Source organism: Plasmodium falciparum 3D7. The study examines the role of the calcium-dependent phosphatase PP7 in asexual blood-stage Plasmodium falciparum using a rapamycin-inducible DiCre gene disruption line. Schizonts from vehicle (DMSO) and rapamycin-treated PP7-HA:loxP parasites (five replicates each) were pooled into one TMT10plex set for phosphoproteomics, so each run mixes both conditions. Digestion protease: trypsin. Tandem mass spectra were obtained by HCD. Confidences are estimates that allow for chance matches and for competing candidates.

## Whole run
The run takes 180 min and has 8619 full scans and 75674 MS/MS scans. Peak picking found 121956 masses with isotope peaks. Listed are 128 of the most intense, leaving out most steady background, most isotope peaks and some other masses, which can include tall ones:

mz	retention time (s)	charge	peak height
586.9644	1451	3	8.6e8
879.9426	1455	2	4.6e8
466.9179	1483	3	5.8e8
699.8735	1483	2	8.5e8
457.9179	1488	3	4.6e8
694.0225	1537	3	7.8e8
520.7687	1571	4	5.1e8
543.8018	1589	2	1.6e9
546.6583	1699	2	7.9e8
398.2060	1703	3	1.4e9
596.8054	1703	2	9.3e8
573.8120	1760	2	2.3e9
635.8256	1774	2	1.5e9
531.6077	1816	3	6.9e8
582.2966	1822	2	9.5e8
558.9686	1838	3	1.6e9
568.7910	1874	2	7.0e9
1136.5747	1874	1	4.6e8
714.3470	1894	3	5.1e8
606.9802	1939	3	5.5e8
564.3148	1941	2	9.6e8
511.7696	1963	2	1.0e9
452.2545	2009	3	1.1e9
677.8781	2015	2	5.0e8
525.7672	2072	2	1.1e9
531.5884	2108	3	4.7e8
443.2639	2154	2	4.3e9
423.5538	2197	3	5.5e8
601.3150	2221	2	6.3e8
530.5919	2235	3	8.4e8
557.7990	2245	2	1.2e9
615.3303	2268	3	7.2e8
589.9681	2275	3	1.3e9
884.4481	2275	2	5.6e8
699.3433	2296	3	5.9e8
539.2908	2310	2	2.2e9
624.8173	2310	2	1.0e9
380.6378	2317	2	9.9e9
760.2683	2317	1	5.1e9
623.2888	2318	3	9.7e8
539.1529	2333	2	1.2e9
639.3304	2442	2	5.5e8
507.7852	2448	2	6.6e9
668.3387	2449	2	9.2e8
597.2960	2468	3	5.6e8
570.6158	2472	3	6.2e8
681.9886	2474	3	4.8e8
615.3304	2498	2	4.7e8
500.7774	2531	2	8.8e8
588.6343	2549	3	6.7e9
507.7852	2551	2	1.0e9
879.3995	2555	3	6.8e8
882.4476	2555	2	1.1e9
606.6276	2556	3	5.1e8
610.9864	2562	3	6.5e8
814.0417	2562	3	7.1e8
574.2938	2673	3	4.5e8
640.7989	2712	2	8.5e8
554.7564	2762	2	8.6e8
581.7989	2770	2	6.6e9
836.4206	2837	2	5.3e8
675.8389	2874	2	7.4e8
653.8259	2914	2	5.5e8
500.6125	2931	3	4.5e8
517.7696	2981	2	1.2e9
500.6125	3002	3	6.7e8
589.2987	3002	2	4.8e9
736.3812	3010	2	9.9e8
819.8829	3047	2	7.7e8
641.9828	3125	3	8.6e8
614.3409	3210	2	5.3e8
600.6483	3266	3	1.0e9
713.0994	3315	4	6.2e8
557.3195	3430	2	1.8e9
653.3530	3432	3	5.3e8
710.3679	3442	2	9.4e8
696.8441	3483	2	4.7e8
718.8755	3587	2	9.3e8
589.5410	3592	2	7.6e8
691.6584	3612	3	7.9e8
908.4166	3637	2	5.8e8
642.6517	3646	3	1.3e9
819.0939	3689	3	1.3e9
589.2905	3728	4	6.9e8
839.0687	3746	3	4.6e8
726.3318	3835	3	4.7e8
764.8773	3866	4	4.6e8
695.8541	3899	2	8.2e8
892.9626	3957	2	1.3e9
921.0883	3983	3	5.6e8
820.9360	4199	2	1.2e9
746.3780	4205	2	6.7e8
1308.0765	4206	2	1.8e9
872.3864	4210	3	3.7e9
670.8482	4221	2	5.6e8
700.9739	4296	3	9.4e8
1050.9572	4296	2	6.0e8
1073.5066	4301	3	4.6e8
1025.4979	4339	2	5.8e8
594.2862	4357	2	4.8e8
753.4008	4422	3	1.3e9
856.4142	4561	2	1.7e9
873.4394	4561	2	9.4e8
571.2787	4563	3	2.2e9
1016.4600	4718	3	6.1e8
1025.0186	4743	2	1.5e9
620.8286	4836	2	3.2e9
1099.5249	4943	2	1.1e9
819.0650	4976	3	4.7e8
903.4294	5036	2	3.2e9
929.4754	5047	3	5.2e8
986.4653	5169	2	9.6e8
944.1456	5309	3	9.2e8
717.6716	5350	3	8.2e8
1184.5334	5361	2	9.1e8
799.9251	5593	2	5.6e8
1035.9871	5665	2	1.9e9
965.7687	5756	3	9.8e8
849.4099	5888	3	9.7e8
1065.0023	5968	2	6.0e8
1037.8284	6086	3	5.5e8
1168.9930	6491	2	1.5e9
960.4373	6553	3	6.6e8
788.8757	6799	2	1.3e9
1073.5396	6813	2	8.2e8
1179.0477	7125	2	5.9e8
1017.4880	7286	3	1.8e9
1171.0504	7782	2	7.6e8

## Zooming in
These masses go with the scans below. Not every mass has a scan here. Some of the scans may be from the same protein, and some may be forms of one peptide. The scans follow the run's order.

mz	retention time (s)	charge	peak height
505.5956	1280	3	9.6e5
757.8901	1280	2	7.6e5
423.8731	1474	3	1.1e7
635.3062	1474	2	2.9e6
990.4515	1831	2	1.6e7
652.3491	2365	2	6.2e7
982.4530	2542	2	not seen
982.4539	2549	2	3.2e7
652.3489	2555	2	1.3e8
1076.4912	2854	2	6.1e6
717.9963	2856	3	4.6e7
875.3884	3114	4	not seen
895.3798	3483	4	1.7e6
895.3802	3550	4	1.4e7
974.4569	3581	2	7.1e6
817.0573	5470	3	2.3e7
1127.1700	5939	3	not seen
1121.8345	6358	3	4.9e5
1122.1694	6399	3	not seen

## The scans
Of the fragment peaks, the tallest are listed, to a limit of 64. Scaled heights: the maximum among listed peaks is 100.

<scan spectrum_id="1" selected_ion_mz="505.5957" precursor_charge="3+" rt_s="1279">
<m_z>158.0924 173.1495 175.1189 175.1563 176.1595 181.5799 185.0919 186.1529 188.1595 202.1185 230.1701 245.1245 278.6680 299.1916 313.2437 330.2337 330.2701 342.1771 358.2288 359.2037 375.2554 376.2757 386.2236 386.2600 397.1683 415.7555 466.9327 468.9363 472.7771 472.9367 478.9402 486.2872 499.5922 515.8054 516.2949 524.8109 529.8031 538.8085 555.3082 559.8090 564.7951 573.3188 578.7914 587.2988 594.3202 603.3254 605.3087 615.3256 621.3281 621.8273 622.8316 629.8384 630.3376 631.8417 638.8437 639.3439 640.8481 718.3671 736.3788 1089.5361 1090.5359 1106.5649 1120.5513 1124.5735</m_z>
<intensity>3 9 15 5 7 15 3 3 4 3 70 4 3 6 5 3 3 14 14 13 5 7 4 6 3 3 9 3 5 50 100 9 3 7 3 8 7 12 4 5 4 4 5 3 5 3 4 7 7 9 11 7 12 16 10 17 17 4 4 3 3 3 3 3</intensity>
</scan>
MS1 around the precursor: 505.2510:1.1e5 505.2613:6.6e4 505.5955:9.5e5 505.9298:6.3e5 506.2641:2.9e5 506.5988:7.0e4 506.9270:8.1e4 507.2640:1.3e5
Interpretation: (tmt)-S(ph)SSNNK(tmt)PSR
Confidence in the match: 98%
Marked peaks:
158.09,y(1)-NH3
175.12,y(1)
230.17,tag ion
245.12,y(2)-NH3
342.18,y(3)-NH3
359.20,y(3)
386.22,b(2)-H3PO4
397.17,b(1)
415.76,y(5)²⁺
472.78,y(6)²⁺
472.94,p-H3PO4³⁺
499.59,p-H2O³⁺
516.29,y(7)²⁺
529.80,b(6)-H3PO4²⁺
559.81,y(8)²⁺
578.79,b(6)²⁺
587.30,b(4)-H3PO4

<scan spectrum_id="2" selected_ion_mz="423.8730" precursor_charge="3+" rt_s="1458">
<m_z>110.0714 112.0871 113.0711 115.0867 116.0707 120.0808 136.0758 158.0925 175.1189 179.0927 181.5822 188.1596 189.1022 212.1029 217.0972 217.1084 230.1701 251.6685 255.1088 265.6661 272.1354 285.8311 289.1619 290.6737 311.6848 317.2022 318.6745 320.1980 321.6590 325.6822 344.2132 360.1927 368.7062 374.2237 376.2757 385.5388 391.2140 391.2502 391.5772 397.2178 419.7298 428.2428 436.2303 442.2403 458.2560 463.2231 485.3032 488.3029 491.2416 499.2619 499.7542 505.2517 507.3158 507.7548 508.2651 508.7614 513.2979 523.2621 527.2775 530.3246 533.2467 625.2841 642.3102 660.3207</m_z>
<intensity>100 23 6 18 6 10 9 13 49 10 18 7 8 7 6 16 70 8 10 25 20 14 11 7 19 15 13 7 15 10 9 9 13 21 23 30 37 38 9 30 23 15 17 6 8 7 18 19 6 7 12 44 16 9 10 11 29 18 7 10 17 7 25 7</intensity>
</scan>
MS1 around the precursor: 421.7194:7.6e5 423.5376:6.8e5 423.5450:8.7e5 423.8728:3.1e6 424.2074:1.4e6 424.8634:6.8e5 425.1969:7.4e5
Interpretation: (tmt)-SGRHS(ph)FNR
Confidence in the match: 99%
Marked peaks:
110.07,Imm-H
112.09,Imm-R-NH3
120.08,Imm-F
158.09,y(1)-NH3
175.12,y(1)
230.17,tag ion
265.67,b(3)²⁺
272.14,y(2)-NH3
289.16,y(2)
317.20,b(1)
321.66,y(5)-H3PO4²⁺
325.68,b(4)-NH3²⁺
368.71,b(5)-H3PO4²⁺
374.22,b(2)
391.21,p-H3PO4³⁺
436.23,y(3)
442.24,b(6)-H3PO4²⁺
499.26,b(7)-H3PO4²⁺
505.25,y(4)-H3PO4
513.30,b(3)-NH3
530.32,b(3)
642.31,y(5)-H3PO4

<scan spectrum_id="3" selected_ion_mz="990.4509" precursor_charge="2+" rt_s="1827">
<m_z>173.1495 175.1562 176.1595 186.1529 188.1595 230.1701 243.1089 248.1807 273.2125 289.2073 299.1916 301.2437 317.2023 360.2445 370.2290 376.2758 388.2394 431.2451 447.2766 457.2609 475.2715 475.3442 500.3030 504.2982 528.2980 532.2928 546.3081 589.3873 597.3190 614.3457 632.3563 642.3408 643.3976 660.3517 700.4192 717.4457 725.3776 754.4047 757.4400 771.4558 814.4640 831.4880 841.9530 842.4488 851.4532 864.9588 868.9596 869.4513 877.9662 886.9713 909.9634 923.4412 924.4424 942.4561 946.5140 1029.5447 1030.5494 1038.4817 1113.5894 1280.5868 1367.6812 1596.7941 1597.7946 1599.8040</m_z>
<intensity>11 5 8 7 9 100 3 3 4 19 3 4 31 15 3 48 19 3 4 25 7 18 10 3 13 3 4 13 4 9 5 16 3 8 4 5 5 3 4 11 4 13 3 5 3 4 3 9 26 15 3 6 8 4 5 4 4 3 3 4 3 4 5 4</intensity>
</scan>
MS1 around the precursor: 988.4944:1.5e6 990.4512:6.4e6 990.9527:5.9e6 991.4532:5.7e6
Interpretation: (tmt)-SAS(ph)ANM(ox)M(ox)DNQNVK(tmt)
Confidence in the match: 99%
Marked peaks:
230.17,tag ion
243.11,int NQ
289.21,a(1)
317.20,b(1)
360.24,a(2)
370.23,b(2)-H2O
376.28,y(1)
388.24,b(2)
457.26,b(3)-H3PO4
475.34,y(2)
528.30,b(4)-H3PO4
589.39,y(3)
642.34,b(5)-H3PO4
700.42,y(4)-NH3
717.45,y(4)
814.46,y(5)-NH3
831.49,y(5)
946.51,y(6)

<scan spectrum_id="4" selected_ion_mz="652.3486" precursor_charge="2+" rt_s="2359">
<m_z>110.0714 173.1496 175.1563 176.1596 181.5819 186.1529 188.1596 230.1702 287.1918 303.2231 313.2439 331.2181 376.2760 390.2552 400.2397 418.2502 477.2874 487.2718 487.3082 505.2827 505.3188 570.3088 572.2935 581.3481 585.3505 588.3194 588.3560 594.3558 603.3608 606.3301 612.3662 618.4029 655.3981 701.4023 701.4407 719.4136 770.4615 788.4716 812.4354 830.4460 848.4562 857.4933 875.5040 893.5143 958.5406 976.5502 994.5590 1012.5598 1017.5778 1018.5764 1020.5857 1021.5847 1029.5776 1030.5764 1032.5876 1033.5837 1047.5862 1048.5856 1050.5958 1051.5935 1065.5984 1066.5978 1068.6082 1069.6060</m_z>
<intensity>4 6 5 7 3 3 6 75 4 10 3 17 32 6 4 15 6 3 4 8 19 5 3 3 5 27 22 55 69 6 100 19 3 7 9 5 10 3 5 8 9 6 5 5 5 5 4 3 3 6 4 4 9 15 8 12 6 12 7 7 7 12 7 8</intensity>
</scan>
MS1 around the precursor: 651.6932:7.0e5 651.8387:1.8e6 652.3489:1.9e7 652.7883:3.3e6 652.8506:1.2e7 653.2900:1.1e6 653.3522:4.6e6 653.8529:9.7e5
Interpretation: (tmt)-TSST(ph)IEK(tmt)
Confidence in the match: 99%
Marked peaks:
230.17,tag ion
303.22,a(1)
331.22,b(1)
376.28,y(1)
390.26,a(2)
400.24,b(2)-H2O
418.25,b(2)
477.29,a(3)
487.27,b(3)-H2O
487.31,y(2)-H2O
505.28,b(3)
505.32,y(2)
588.32,b(4)-H3PO4
603.36,p-H3PO4²⁺
618.40,y(3)
701.40,b(5)-H3PO4
701.44,y(4)-H3PO4
788.47,y(5)-H3PO4
830.45,b(6)-H3PO4
875.50,y(6)-H3PO4

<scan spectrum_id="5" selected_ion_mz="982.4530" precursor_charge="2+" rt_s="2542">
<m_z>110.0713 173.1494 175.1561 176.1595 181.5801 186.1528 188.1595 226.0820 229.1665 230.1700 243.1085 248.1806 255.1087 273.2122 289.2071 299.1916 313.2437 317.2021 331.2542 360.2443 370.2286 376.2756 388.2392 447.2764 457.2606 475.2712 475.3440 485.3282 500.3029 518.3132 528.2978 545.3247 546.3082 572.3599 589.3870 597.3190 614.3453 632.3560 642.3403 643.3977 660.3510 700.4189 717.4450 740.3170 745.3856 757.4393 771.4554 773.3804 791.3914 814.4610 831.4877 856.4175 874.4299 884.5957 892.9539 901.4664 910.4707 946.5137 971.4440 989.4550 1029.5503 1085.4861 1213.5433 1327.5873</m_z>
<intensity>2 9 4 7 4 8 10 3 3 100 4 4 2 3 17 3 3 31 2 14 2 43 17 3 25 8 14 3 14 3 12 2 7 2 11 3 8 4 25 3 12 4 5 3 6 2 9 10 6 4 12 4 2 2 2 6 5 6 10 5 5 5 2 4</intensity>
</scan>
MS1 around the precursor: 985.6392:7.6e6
Relative to scan 3, this peptide measures about 16.00 Da lighter. The peaks in common include scan 3's b(1), b(2), y(1), y(2), y(3), y(4), y(5) and y(6).
Interpretation: (tmt)-SAS(ph)ANMM(ox)DNQNVK(tmt)
Confidence in the match: 95%
Marked peaks:
230.17,tag ion
243.11,int NQ
289.21,a(1)
317.20,b(1)
360.24,a(2)
370.23,b(2)-H2O
376.28,y(1)
388.24,b(2)
457.26,b(3)-H3PO4
475.34,y(2)
528.30,b(4)-H3PO4
572.36,y(3)-NH3
589.39,y(3)
642.34,b(5)-H3PO4
700.42,y(4)-NH3
717.45,y(4)
740.32,b(5)
773.38,b(6)-H3PO4
814.46,y(5)-NH3
831.49,y(5)
946.51,y(6)
1029.55,y(7)-CH4SO

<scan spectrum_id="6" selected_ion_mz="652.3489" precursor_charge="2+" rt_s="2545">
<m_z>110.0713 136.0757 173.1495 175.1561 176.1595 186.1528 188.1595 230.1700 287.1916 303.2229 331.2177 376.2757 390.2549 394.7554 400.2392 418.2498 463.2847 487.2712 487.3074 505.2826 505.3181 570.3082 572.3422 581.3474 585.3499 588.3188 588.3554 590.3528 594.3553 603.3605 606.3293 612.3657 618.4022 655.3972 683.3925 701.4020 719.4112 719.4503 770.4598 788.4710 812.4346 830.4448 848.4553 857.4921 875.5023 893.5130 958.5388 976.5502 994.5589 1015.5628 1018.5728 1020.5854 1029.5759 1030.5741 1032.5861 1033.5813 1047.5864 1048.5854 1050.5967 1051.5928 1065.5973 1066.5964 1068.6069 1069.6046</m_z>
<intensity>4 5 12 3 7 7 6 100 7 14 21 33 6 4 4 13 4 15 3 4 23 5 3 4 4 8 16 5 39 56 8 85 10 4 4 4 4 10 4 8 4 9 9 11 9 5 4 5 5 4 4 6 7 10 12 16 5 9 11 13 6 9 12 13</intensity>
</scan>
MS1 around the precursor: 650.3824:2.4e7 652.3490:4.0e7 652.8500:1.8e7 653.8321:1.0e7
The same precursor as scan 4, but 3 min later. A modification may sit on another residue here, which would move the fragments between the two sites. Recurring here: that scan's b(1), b(2), y(1), y(2) and y(3).
Interpretation: (tmt)-TSS(ph)TIEK(tmt)
Confidence in the match: 75%
Could also be: (tmt)-TSST(ph)IEK(tmt) (25%)
The peaks do not settle the modification site.
Marked peaks for the first candidate:
230.17,tag ion
303.22,a(1)
331.22,b(1)
376.28,y(1)
390.25,a(2)
400.24,b(2)-H2O
418.25,b(2)
487.27,b(3)-H3PO4
487.31,y(2)-H2O
505.32,y(2)
588.32,b(4)-H3PO4
603.36,p-H3PO4²⁺
618.40,y(3)
701.40,b(5)-H3PO4
719.45,y(4)
788.47,y(5)-H3PO4
830.44,b(6)-H3PO4
875.50,y(6)-H3PO4

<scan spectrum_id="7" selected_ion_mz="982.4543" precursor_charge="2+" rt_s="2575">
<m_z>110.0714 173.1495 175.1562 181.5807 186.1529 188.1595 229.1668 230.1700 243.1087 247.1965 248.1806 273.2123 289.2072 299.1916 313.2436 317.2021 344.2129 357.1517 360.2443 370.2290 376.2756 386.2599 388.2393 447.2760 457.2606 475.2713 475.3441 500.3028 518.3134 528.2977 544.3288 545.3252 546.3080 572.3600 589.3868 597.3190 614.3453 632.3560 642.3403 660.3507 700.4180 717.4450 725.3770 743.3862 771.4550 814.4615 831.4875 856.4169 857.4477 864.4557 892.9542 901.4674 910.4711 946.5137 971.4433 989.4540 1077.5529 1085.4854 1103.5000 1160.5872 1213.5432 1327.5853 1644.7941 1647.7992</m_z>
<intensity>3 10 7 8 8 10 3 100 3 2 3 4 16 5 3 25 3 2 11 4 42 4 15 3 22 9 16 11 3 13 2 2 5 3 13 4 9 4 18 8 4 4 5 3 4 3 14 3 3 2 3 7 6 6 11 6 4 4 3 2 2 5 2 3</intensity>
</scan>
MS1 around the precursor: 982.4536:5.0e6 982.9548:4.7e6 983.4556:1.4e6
The same precursor as scan 5. A modification may sit on another residue here, which would move the fragments between the two sites. The peaks in common include that scan's b(1), b(2), y(1), y(2), y(3), y(4), y(5) and y(6).
Interpretation: (tmt)-SAS(ph)ANM(ox)MDNQNVK(tmt)
Confidence in the match: 95%
Marked peaks:
230.17,tag ion
243.11,int NQ
289.21,a(1)
317.20,b(1)
357.15,int NQN
360.24,a(2)
370.23,b(2)-H2O
376.28,y(1)
388.24,b(2)
457.26,b(3)-H3PO4
475.34,y(2)
528.30,b(4)-H3PO4
572.36,y(3)-NH3
589.39,y(3)
642.34,b(5)-H3PO4
700.42,y(4)-NH3
717.45,y(4)
814.46,y(5)-NH3
831.49,y(5)
946.51,y(6)
1077.55,y(7)
1160.59,y(8)-CH4SO

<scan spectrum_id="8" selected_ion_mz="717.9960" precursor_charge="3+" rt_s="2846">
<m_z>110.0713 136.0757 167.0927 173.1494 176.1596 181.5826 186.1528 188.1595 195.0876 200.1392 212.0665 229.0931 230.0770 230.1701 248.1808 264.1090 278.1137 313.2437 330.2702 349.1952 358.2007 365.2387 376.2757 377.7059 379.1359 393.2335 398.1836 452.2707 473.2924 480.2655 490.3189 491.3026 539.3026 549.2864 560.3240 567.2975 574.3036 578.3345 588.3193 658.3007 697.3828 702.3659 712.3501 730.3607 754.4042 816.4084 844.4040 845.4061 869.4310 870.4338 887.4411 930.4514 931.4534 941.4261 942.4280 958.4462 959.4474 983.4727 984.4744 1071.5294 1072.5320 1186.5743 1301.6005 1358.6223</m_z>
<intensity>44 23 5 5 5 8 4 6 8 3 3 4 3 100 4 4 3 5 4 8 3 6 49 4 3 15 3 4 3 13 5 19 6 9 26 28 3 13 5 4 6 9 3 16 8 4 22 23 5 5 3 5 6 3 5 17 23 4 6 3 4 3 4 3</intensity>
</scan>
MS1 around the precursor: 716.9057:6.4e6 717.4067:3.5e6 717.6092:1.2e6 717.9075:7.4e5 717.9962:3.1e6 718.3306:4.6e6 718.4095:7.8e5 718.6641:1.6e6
Interpretation: (tmt)-YSSYNNLNDGHS(ph)DK(tmt)
Confidence in the match: 99%
Marked peaks:
110.07,Imm-H
136.08,Imm-Y
167.09,int GH-CO
195.09,int GH
229.09,int NN
230.08,int ND
230.17,tag ion
278.11,int YN
349.20,y(4)-H3PO4²⁺
365.24,a(1)
376.28,y(1)
377.71,y(5)-H3PO4²⁺
393.23,b(1)
398.18,y(4)²⁺
452.27,a(2)
473.29,y(2)-H2O
480.27,b(2)
491.30,y(2)
539.30,a(3)
549.29,b(3)-H2O
560.32,y(3)-H3PO4
567.30,b(3)
658.30,y(3)
697.38,y(4)-H3PO4
702.37,a(4)
712.35,b(4)-H2O
730.36,b(4)
754.40,y(5)-H3PO4
816.41,a(5)
844.40,b(5)
845.41,b(5) M+1
869.43,y(6)-H3PO4
870.43,y(6)-H3PO4 M+1
930.45,a(6)
931.45,a(6) M+1
941.43,b(6)-NH3
958.45,b(6)
983.47,y(7)-H3PO4
1071.53,b(7)

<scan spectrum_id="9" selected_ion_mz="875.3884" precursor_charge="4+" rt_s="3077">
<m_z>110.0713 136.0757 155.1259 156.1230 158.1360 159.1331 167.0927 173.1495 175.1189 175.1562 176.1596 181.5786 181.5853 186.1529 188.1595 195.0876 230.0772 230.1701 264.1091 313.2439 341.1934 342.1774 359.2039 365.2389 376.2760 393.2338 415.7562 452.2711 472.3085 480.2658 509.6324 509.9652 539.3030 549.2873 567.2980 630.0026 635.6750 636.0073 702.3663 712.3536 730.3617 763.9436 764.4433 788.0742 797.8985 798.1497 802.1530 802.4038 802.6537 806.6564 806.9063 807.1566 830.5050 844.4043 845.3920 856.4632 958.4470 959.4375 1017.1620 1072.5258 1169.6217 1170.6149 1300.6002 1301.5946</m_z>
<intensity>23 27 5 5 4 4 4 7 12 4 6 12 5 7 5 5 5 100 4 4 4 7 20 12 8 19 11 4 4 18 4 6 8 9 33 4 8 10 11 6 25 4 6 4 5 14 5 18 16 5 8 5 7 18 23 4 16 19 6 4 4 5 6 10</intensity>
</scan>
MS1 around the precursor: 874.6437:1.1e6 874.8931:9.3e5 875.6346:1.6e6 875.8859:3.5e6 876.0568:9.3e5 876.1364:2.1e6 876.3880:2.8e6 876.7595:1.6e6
Interpretation: (tmt)-YSSYNNLNDGHS(ph)DK(tmt)S(ph)S(ph)SNNK(tmt)PSR
Confidence in the match: 25%
Could also be: (tmt)-YSSYNNLNDGHS(ph)DK(tmt)SS(ph)S(ph)NNK(tmt)PSR (20%); (tmt)-YSSYNNLNDGHS(ph)DK(tmt)S(ph)SS(ph)NNK(tmt)PSR (20%); (tmt)-YSSYNNLNDGHSDK(tmt)S(ph)S(ph)S(ph)NNK(tmt)PSR (20%)
The peaks do not settle the modification site.
Marked peaks for the first candidate:
110.07,Imm-H
136.08,Imm-Y
167.09,int GH-CO
175.12,y(1)
195.09,int GH
230.08,int ND
230.17,tag ion
341.19,y(3)-H2O
342.18,y(3)-NH3
359.20,y(3)
365.24,a(1)
393.23,b(1)
415.76,y(5)²⁺
452.27,a(2)
472.31,int NK(tmt)
480.27,b(2)
539.30,a(3)
549.29,b(3)-H2O
567.30,b(3)
702.37,a(4)
712.35,b(4)-H2O
730.36,b(4)
830.51,y(5)
844.40,b(5)
958.45,b(6)
1300.60,b(9)

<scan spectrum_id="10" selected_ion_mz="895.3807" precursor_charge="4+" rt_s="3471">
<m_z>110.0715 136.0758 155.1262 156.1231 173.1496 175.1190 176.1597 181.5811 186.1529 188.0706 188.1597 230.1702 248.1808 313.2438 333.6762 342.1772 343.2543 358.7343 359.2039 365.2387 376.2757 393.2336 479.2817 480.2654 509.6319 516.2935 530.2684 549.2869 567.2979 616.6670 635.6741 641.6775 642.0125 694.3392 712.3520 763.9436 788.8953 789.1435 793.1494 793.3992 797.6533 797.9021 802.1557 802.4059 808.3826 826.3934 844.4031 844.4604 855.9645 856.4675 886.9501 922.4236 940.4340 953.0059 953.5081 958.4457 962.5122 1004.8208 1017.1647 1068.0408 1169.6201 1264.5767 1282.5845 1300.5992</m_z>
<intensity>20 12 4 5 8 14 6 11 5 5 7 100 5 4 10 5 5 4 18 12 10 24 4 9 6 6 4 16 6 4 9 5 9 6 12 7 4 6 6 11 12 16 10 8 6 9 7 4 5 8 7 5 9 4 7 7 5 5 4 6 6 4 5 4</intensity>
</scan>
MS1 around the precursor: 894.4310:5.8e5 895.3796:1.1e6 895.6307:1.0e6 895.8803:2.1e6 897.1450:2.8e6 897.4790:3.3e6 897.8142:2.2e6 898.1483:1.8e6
Against scan 8, this peptide measures about 1426.53 Da heavier. The peaks in common include scan 8's b(1), b(2), b(3), b(5) and b(6).
Interpretation: (tmt)-YSSYNNLNDGHS(ph)DK(tmt)S(ph)S(ph)S(ph)NNK(tmt)PSR
Confidence in the match: 65%
Could also be: (tmt)-YSS(ph)YNNLNDGHS(ph)DK(tmt)S(ph)S(ph)SNNK(tmt)PSR (10%)
The peaks do not settle the modification site.
Marked peaks for the first candidate:
110.07,Imm-H
136.08,Imm-Y
175.12,y(1)
230.17,tag ion
342.18,y(3)-NH3
358.73,y(4)²⁺
359.20,y(3)
365.24,a(1)
393.23,b(1)
480.27,b(2)
549.29,b(3)-H2O
567.30,b(3)
712.35,b(4)-H2O
826.39,b(5)-H2O
844.40,b(5)
940.43,b(6)-H2O
958.45,b(6)
1282.58,b(9)-H2O
1300.60,b(9)

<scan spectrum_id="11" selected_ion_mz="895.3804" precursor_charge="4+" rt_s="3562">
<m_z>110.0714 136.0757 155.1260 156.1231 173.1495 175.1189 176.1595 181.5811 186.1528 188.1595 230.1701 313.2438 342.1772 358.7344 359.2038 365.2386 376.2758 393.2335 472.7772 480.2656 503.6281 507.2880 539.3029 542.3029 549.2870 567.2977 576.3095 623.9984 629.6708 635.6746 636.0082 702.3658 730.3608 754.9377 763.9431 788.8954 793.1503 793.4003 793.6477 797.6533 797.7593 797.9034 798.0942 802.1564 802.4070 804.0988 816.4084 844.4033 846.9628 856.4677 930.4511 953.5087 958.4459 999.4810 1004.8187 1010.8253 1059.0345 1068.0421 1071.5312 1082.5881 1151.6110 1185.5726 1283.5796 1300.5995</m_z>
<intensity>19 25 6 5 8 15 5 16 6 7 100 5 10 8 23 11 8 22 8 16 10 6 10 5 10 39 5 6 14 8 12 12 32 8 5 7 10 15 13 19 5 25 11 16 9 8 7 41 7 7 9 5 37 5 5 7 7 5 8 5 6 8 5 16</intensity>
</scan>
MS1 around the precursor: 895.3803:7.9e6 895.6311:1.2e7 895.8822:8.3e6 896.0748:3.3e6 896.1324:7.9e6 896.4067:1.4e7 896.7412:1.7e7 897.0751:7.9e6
Relative to scan 8, this peptide measures about 1426.53 Da heavier. The peaks in common include scan 8's b(1), b(2), b(3), b(4), b(5), b(6) and b(7).
Interpretation: (tmt)-YSSYNNLNDGHS(ph)DK(tmt)S(ph)S(ph)S(ph)NNK(tmt)PSR
Confidence in the match: 90%
Marked peaks:
110.07,Imm-H
136.08,Imm-Y
175.12,y(1)
230.17,tag ion
342.18,y(3)-NH3
358.73,y(4)²⁺
359.20,y(3)
365.24,a(1)
393.23,b(1)
472.78,y(6)²⁺
480.27,b(2)
507.29,y(7)-H3PO4²⁺
539.30,a(3)
549.29,b(3)-H2O
567.30,b(3)
702.37,a(4)
730.36,b(4)
816.41,a(5)
844.40,b(5)
930.45,a(6)
958.45,b(6)
1071.53,b(7)
1185.57,b(8)
1283.58,b(9)-NH3
1300.60,b(9)

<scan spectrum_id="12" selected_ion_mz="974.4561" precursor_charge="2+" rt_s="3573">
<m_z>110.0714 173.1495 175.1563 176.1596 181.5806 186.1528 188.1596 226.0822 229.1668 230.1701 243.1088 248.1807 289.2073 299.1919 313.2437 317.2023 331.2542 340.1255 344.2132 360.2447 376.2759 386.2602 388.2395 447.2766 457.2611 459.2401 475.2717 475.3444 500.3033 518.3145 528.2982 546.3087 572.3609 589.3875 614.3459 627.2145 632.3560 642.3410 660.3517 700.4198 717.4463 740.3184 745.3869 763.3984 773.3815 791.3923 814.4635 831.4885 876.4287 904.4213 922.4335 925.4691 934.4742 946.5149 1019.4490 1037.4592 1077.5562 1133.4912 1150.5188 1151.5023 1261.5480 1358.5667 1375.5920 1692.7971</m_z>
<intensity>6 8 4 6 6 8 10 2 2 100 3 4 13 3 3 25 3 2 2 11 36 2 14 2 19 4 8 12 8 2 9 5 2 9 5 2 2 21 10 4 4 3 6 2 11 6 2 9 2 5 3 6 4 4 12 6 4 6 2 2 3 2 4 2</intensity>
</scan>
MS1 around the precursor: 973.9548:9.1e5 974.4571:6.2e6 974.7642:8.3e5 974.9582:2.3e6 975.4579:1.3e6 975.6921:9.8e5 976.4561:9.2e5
Compared with scan 5, the neutral mass is about 15.99 Da lighter. The peaks in common include scan 5's b(2), b(5), y(1), y(2), y(3), y(4), y(5) and y(6).
Interpretation: (tmt)-SAS(ph)ANMMDNQNVK(tmt)
Confidence in the match: 99%
Marked peaks:
230.17,tag ion
243.11,int NQ
289.21,a(1)
317.20,b(1)
360.24,a(2)
376.28,y(1)
388.24,b(2)
457.26,b(3)-H3PO4
475.34,y(2)
528.30,b(4)-H3PO4
572.36,y(3)-NH3
589.39,y(3)
642.34,b(5)-H3PO4
700.42,y(4)-NH3
717.45,y(4)
740.32,b(5)
773.38,b(6)-H3PO4
814.46,y(5)-NH3
831.49,y(5)
904.42,b(7)-H3PO4
925.47,p-H3PO4²⁺
946.51,y(6)
1019.45,b(8)-H3PO4
1077.56,y(7)
1133.49,b(9)-H3PO4
1261.55,b(10)-H3PO4
1375.59,b(11)-H3PO4

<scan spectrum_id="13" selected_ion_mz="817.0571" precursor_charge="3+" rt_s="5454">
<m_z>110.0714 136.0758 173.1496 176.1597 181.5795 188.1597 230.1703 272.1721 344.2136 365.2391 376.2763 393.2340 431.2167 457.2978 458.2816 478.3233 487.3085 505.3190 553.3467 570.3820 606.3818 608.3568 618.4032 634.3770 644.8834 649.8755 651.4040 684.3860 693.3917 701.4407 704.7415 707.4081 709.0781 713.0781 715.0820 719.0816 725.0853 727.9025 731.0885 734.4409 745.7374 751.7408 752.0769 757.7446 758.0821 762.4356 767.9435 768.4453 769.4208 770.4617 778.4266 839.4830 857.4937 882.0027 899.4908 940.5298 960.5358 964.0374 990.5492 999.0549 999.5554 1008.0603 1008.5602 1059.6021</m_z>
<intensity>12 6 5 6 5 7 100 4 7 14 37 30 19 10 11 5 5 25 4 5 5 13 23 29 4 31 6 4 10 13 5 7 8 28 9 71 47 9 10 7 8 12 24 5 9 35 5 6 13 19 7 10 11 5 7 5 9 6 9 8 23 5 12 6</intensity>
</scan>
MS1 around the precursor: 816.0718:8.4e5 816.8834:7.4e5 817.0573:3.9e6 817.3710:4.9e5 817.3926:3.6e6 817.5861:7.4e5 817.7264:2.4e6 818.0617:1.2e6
Against scan 4, this peptide measures about 1145.47 Da heavier. The peaks in common include that scan's y(1), y(2) and y(3).
Interpretation: (tmt)-YLQQPTVRT(ph)SS(ph)T(ph)IEK(tmt)
Confidence in the match: 75%
Could also be: (tmt)-YLQQPTVRTS(ph)S(ph)T(ph)IEK(tmt) (15%); (tmt)-YLQQPTVRT(ph)S(ph)ST(ph)IEK(tmt) (5%)
The peaks do not settle the modification site.
Marked peaks for the first candidate:
136.08,Imm-Y
230.17,tag ion
365.24,a(1)
376.28,y(1)
393.23,b(1)
478.32,a(2)
487.31,y(2)-H2O
505.32,y(2)
606.38,a(3)
608.36,b(8)²⁺
618.40,y(3)
634.38,b(3)
649.88,b(9)-H3PO4²⁺
693.39,b(10)-H3PO4²⁺
701.44,y(4)-H3PO4
734.44,a(4)
762.44,b(4)
960.54,b(6)
1059.60,b(7)

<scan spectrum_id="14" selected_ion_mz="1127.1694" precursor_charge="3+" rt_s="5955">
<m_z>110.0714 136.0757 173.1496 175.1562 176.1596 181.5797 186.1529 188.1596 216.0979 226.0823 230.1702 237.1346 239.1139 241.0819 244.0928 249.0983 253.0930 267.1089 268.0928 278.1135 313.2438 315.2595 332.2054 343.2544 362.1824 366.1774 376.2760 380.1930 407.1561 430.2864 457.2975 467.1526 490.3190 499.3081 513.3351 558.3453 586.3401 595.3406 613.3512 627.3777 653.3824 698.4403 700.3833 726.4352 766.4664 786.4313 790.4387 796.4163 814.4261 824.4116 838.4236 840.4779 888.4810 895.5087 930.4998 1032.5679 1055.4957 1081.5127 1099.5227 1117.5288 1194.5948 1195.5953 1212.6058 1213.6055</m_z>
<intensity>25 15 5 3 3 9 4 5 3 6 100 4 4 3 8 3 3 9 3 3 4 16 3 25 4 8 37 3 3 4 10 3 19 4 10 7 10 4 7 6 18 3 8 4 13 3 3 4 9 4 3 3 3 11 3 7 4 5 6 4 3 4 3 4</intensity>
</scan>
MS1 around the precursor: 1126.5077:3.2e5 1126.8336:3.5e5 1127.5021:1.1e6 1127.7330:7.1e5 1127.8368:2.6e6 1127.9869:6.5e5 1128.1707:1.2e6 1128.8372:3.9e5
Interpretation: (tmt)-ISS(ph)NINEENIYNEYYDDGM(ox)YNHK(tmt)
Confidence in the match: 95%
Marked peaks:
110.07,Imm-H
136.08,Imm-Y
230.17,tag ion
315.26,a(1)
343.25,b(1)
376.28,y(1)
407.16,int YNE
430.29,b(2)
499.31,b(3)-H3PO4
513.34,y(2)
613.35,b(4)-H3PO4
627.38,y(3)
726.44,b(5)-H3PO4
790.44,y(4)
796.42,a(5)
824.41,b(5)
840.48,b(6)-H3PO4
930.50,y(6)-CH4SO
1212.61,b(9)-H3PO4
1213.61,b(9)-H3PO4 M+1

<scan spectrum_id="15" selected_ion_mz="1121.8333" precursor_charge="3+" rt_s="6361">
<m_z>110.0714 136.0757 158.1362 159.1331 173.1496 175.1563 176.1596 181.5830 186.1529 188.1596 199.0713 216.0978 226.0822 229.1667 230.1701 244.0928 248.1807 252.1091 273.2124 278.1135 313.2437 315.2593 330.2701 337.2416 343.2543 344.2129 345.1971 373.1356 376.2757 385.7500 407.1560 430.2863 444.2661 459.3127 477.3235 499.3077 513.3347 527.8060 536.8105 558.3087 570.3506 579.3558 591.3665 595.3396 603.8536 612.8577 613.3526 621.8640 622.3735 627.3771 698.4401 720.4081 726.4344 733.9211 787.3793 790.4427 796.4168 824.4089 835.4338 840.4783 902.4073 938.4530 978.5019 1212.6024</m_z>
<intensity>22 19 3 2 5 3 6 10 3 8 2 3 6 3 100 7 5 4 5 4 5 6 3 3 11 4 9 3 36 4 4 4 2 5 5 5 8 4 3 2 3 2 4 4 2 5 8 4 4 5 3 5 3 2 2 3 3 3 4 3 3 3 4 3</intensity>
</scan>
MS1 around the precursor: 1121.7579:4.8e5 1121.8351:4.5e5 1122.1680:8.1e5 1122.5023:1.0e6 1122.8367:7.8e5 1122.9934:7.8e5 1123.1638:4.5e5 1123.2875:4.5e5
Relative to scan 14, this peptide measures about 16.01 Da lighter. The peaks in common include scan 14's b(1), b(2), b(5), y(1), y(2), y(3) and y(4).
Interpretation: (tmt)-ISS(ph)NINEENIYNEYYDDGMYNHK(tmt)
Confidence in the match: 95%
Marked peaks:
110.07,Imm-H
136.08,Imm-Y
230.17,tag ion
315.26,a(1)
343.25,b(1)
373.14,int NEE
376.28,y(1)
407.16,int YNE
430.29,b(2)
499.31,b(3)-H3PO4
513.33,y(2)
613.35,b(4)-H3PO4
627.38,y(3)
726.43,b(5)-H3PO4
790.44,y(4)
796.42,a(5)
824.41,b(5)
840.48,b(6)-H3PO4
938.45,b(6)
978.50,y(6)
1212.60,b(9)-H3PO4

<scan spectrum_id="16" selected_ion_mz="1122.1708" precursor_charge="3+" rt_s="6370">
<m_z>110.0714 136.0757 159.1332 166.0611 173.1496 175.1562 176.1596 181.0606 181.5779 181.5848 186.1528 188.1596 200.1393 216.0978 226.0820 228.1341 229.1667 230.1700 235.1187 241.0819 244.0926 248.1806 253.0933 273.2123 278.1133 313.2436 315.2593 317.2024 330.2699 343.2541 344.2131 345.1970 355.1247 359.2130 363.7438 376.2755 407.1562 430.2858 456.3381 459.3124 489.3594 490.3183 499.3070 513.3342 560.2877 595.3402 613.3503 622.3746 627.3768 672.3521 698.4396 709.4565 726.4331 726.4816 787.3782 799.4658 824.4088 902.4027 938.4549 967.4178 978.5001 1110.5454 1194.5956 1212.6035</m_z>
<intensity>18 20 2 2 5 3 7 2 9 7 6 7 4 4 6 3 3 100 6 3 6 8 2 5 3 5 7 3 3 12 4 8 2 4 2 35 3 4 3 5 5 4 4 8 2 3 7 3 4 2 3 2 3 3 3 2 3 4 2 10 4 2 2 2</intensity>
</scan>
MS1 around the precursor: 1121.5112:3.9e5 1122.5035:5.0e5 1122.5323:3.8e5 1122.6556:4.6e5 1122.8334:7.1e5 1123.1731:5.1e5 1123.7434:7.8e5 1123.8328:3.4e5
Interpretation: (tmt)-ISS(ph)NINEENIYNEYYDDGMYNHK(tmt) at M+1
Confidence in the match: 95%
Marked peaks:
110.07,Imm-H
136.08,Imm-Y
230.17,tag ion
315.26,a(1)
343.25,b(1)
376.28,y(1)
407.16,int YNE
430.29,b(2)
499.31,b(3)-H3PO4
513.33,y(2)
613.35,b(4)-H3PO4
627.38,y(3)
726.43,b(5)-H3PO4
824.41,b(5)
938.45,b(6)
978.50,y(6)
1212.60,b(9)-H3PO4

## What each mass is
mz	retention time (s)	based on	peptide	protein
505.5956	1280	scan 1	(tmt)-S(ph)SSNNK(tmt)PSR	J domain-containing protein (Q8IHU4)
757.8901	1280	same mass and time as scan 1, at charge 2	(tmt)-S(ph)SSNNK(tmt)PSR	J domain-containing protein (Q8IHU4)
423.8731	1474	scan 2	(tmt)-SGRHS(ph)FNR	J domain-containing protein (Q8IHU4)
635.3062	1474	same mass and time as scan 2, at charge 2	(tmt)-SGRHS(ph)FNR	J domain-containing protein (Q8IHU4)
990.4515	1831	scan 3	(tmt)-SAS(ph)ANM(ox)M(ox)DNQNVK(tmt)	J domain-containing protein (Q8IHU4)
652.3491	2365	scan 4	(tmt)-TSST(ph)IEK(tmt)	J domain-containing protein (Q8IHU4)
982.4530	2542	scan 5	(tmt)-SAS(ph)ANMM(ox)DNQNVK(tmt)	J domain-containing protein (Q8IHU4)
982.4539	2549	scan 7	(tmt)-SAS(ph)ANM(ox)MDNQNVK(tmt)	J domain-containing protein (Q8IHU4)
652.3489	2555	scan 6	(tmt)-TSS(ph)TIEK(tmt) (site uncertain)	J domain-containing protein (Q8IHU4)
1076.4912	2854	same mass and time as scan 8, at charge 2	(tmt)-YSSYNNLNDGHS(ph)DK(tmt)	J domain-containing protein (Q8IHU4)
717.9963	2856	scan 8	(tmt)-YSSYNNLNDGHS(ph)DK(tmt)	J domain-containing protein (Q8IHU4)
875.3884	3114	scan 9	(tmt)-YSSYNNLNDGHS(ph)DK(tmt)S(ph)S(ph)SNNK(tmt)PSR (site uncertain)	J domain-containing protein (Q8IHU4)
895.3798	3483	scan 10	(tmt)-YSSYNNLNDGHS(ph)DK(tmt)S(ph)S(ph)S(ph)NNK(tmt)PSR (uncertain)	J domain-containing protein (Q8IHU4), if the peptide is right
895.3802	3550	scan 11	(tmt)-YSSYNNLNDGHS(ph)DK(tmt)S(ph)S(ph)S(ph)NNK(tmt)PSR	J domain-containing protein (Q8IHU4)
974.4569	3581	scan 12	(tmt)-SAS(ph)ANMMDNQNVK(tmt)	J domain-containing protein (Q8IHU4)
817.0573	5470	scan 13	(tmt)-YLQQPTVRT(ph)SS(ph)T(ph)IEK(tmt) (site uncertain)	J domain-containing protein (Q8IHU4)
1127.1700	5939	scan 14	(tmt)-ISS(ph)NINEENIYNEYYDDGM(ox)YNHK(tmt)	J domain-containing protein (Q8IHU4)
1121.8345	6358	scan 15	(tmt)-ISS(ph)NINEENIYNEYYDDGMYNHK(tmt)	J domain-containing protein (Q8IHU4)
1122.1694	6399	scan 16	(tmt)-ISS(ph)NINEENIYNEYYDDGMYNHK(tmt) at M+1	J domain-containing protein (Q8IHU4)

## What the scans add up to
- Scans 1, 2, 3, 4, 5, 6, 7, 8, 9, 11, 12, 13, 14, 15 and 16: 8 peptides of J domain-containing protein (PF3D7_1142100, Q8IHU4). These scans cover residues 11-18, 51-73, 304-318, 350-372 and 379-391 of its 2738 residues. Scan 10 may belong here too.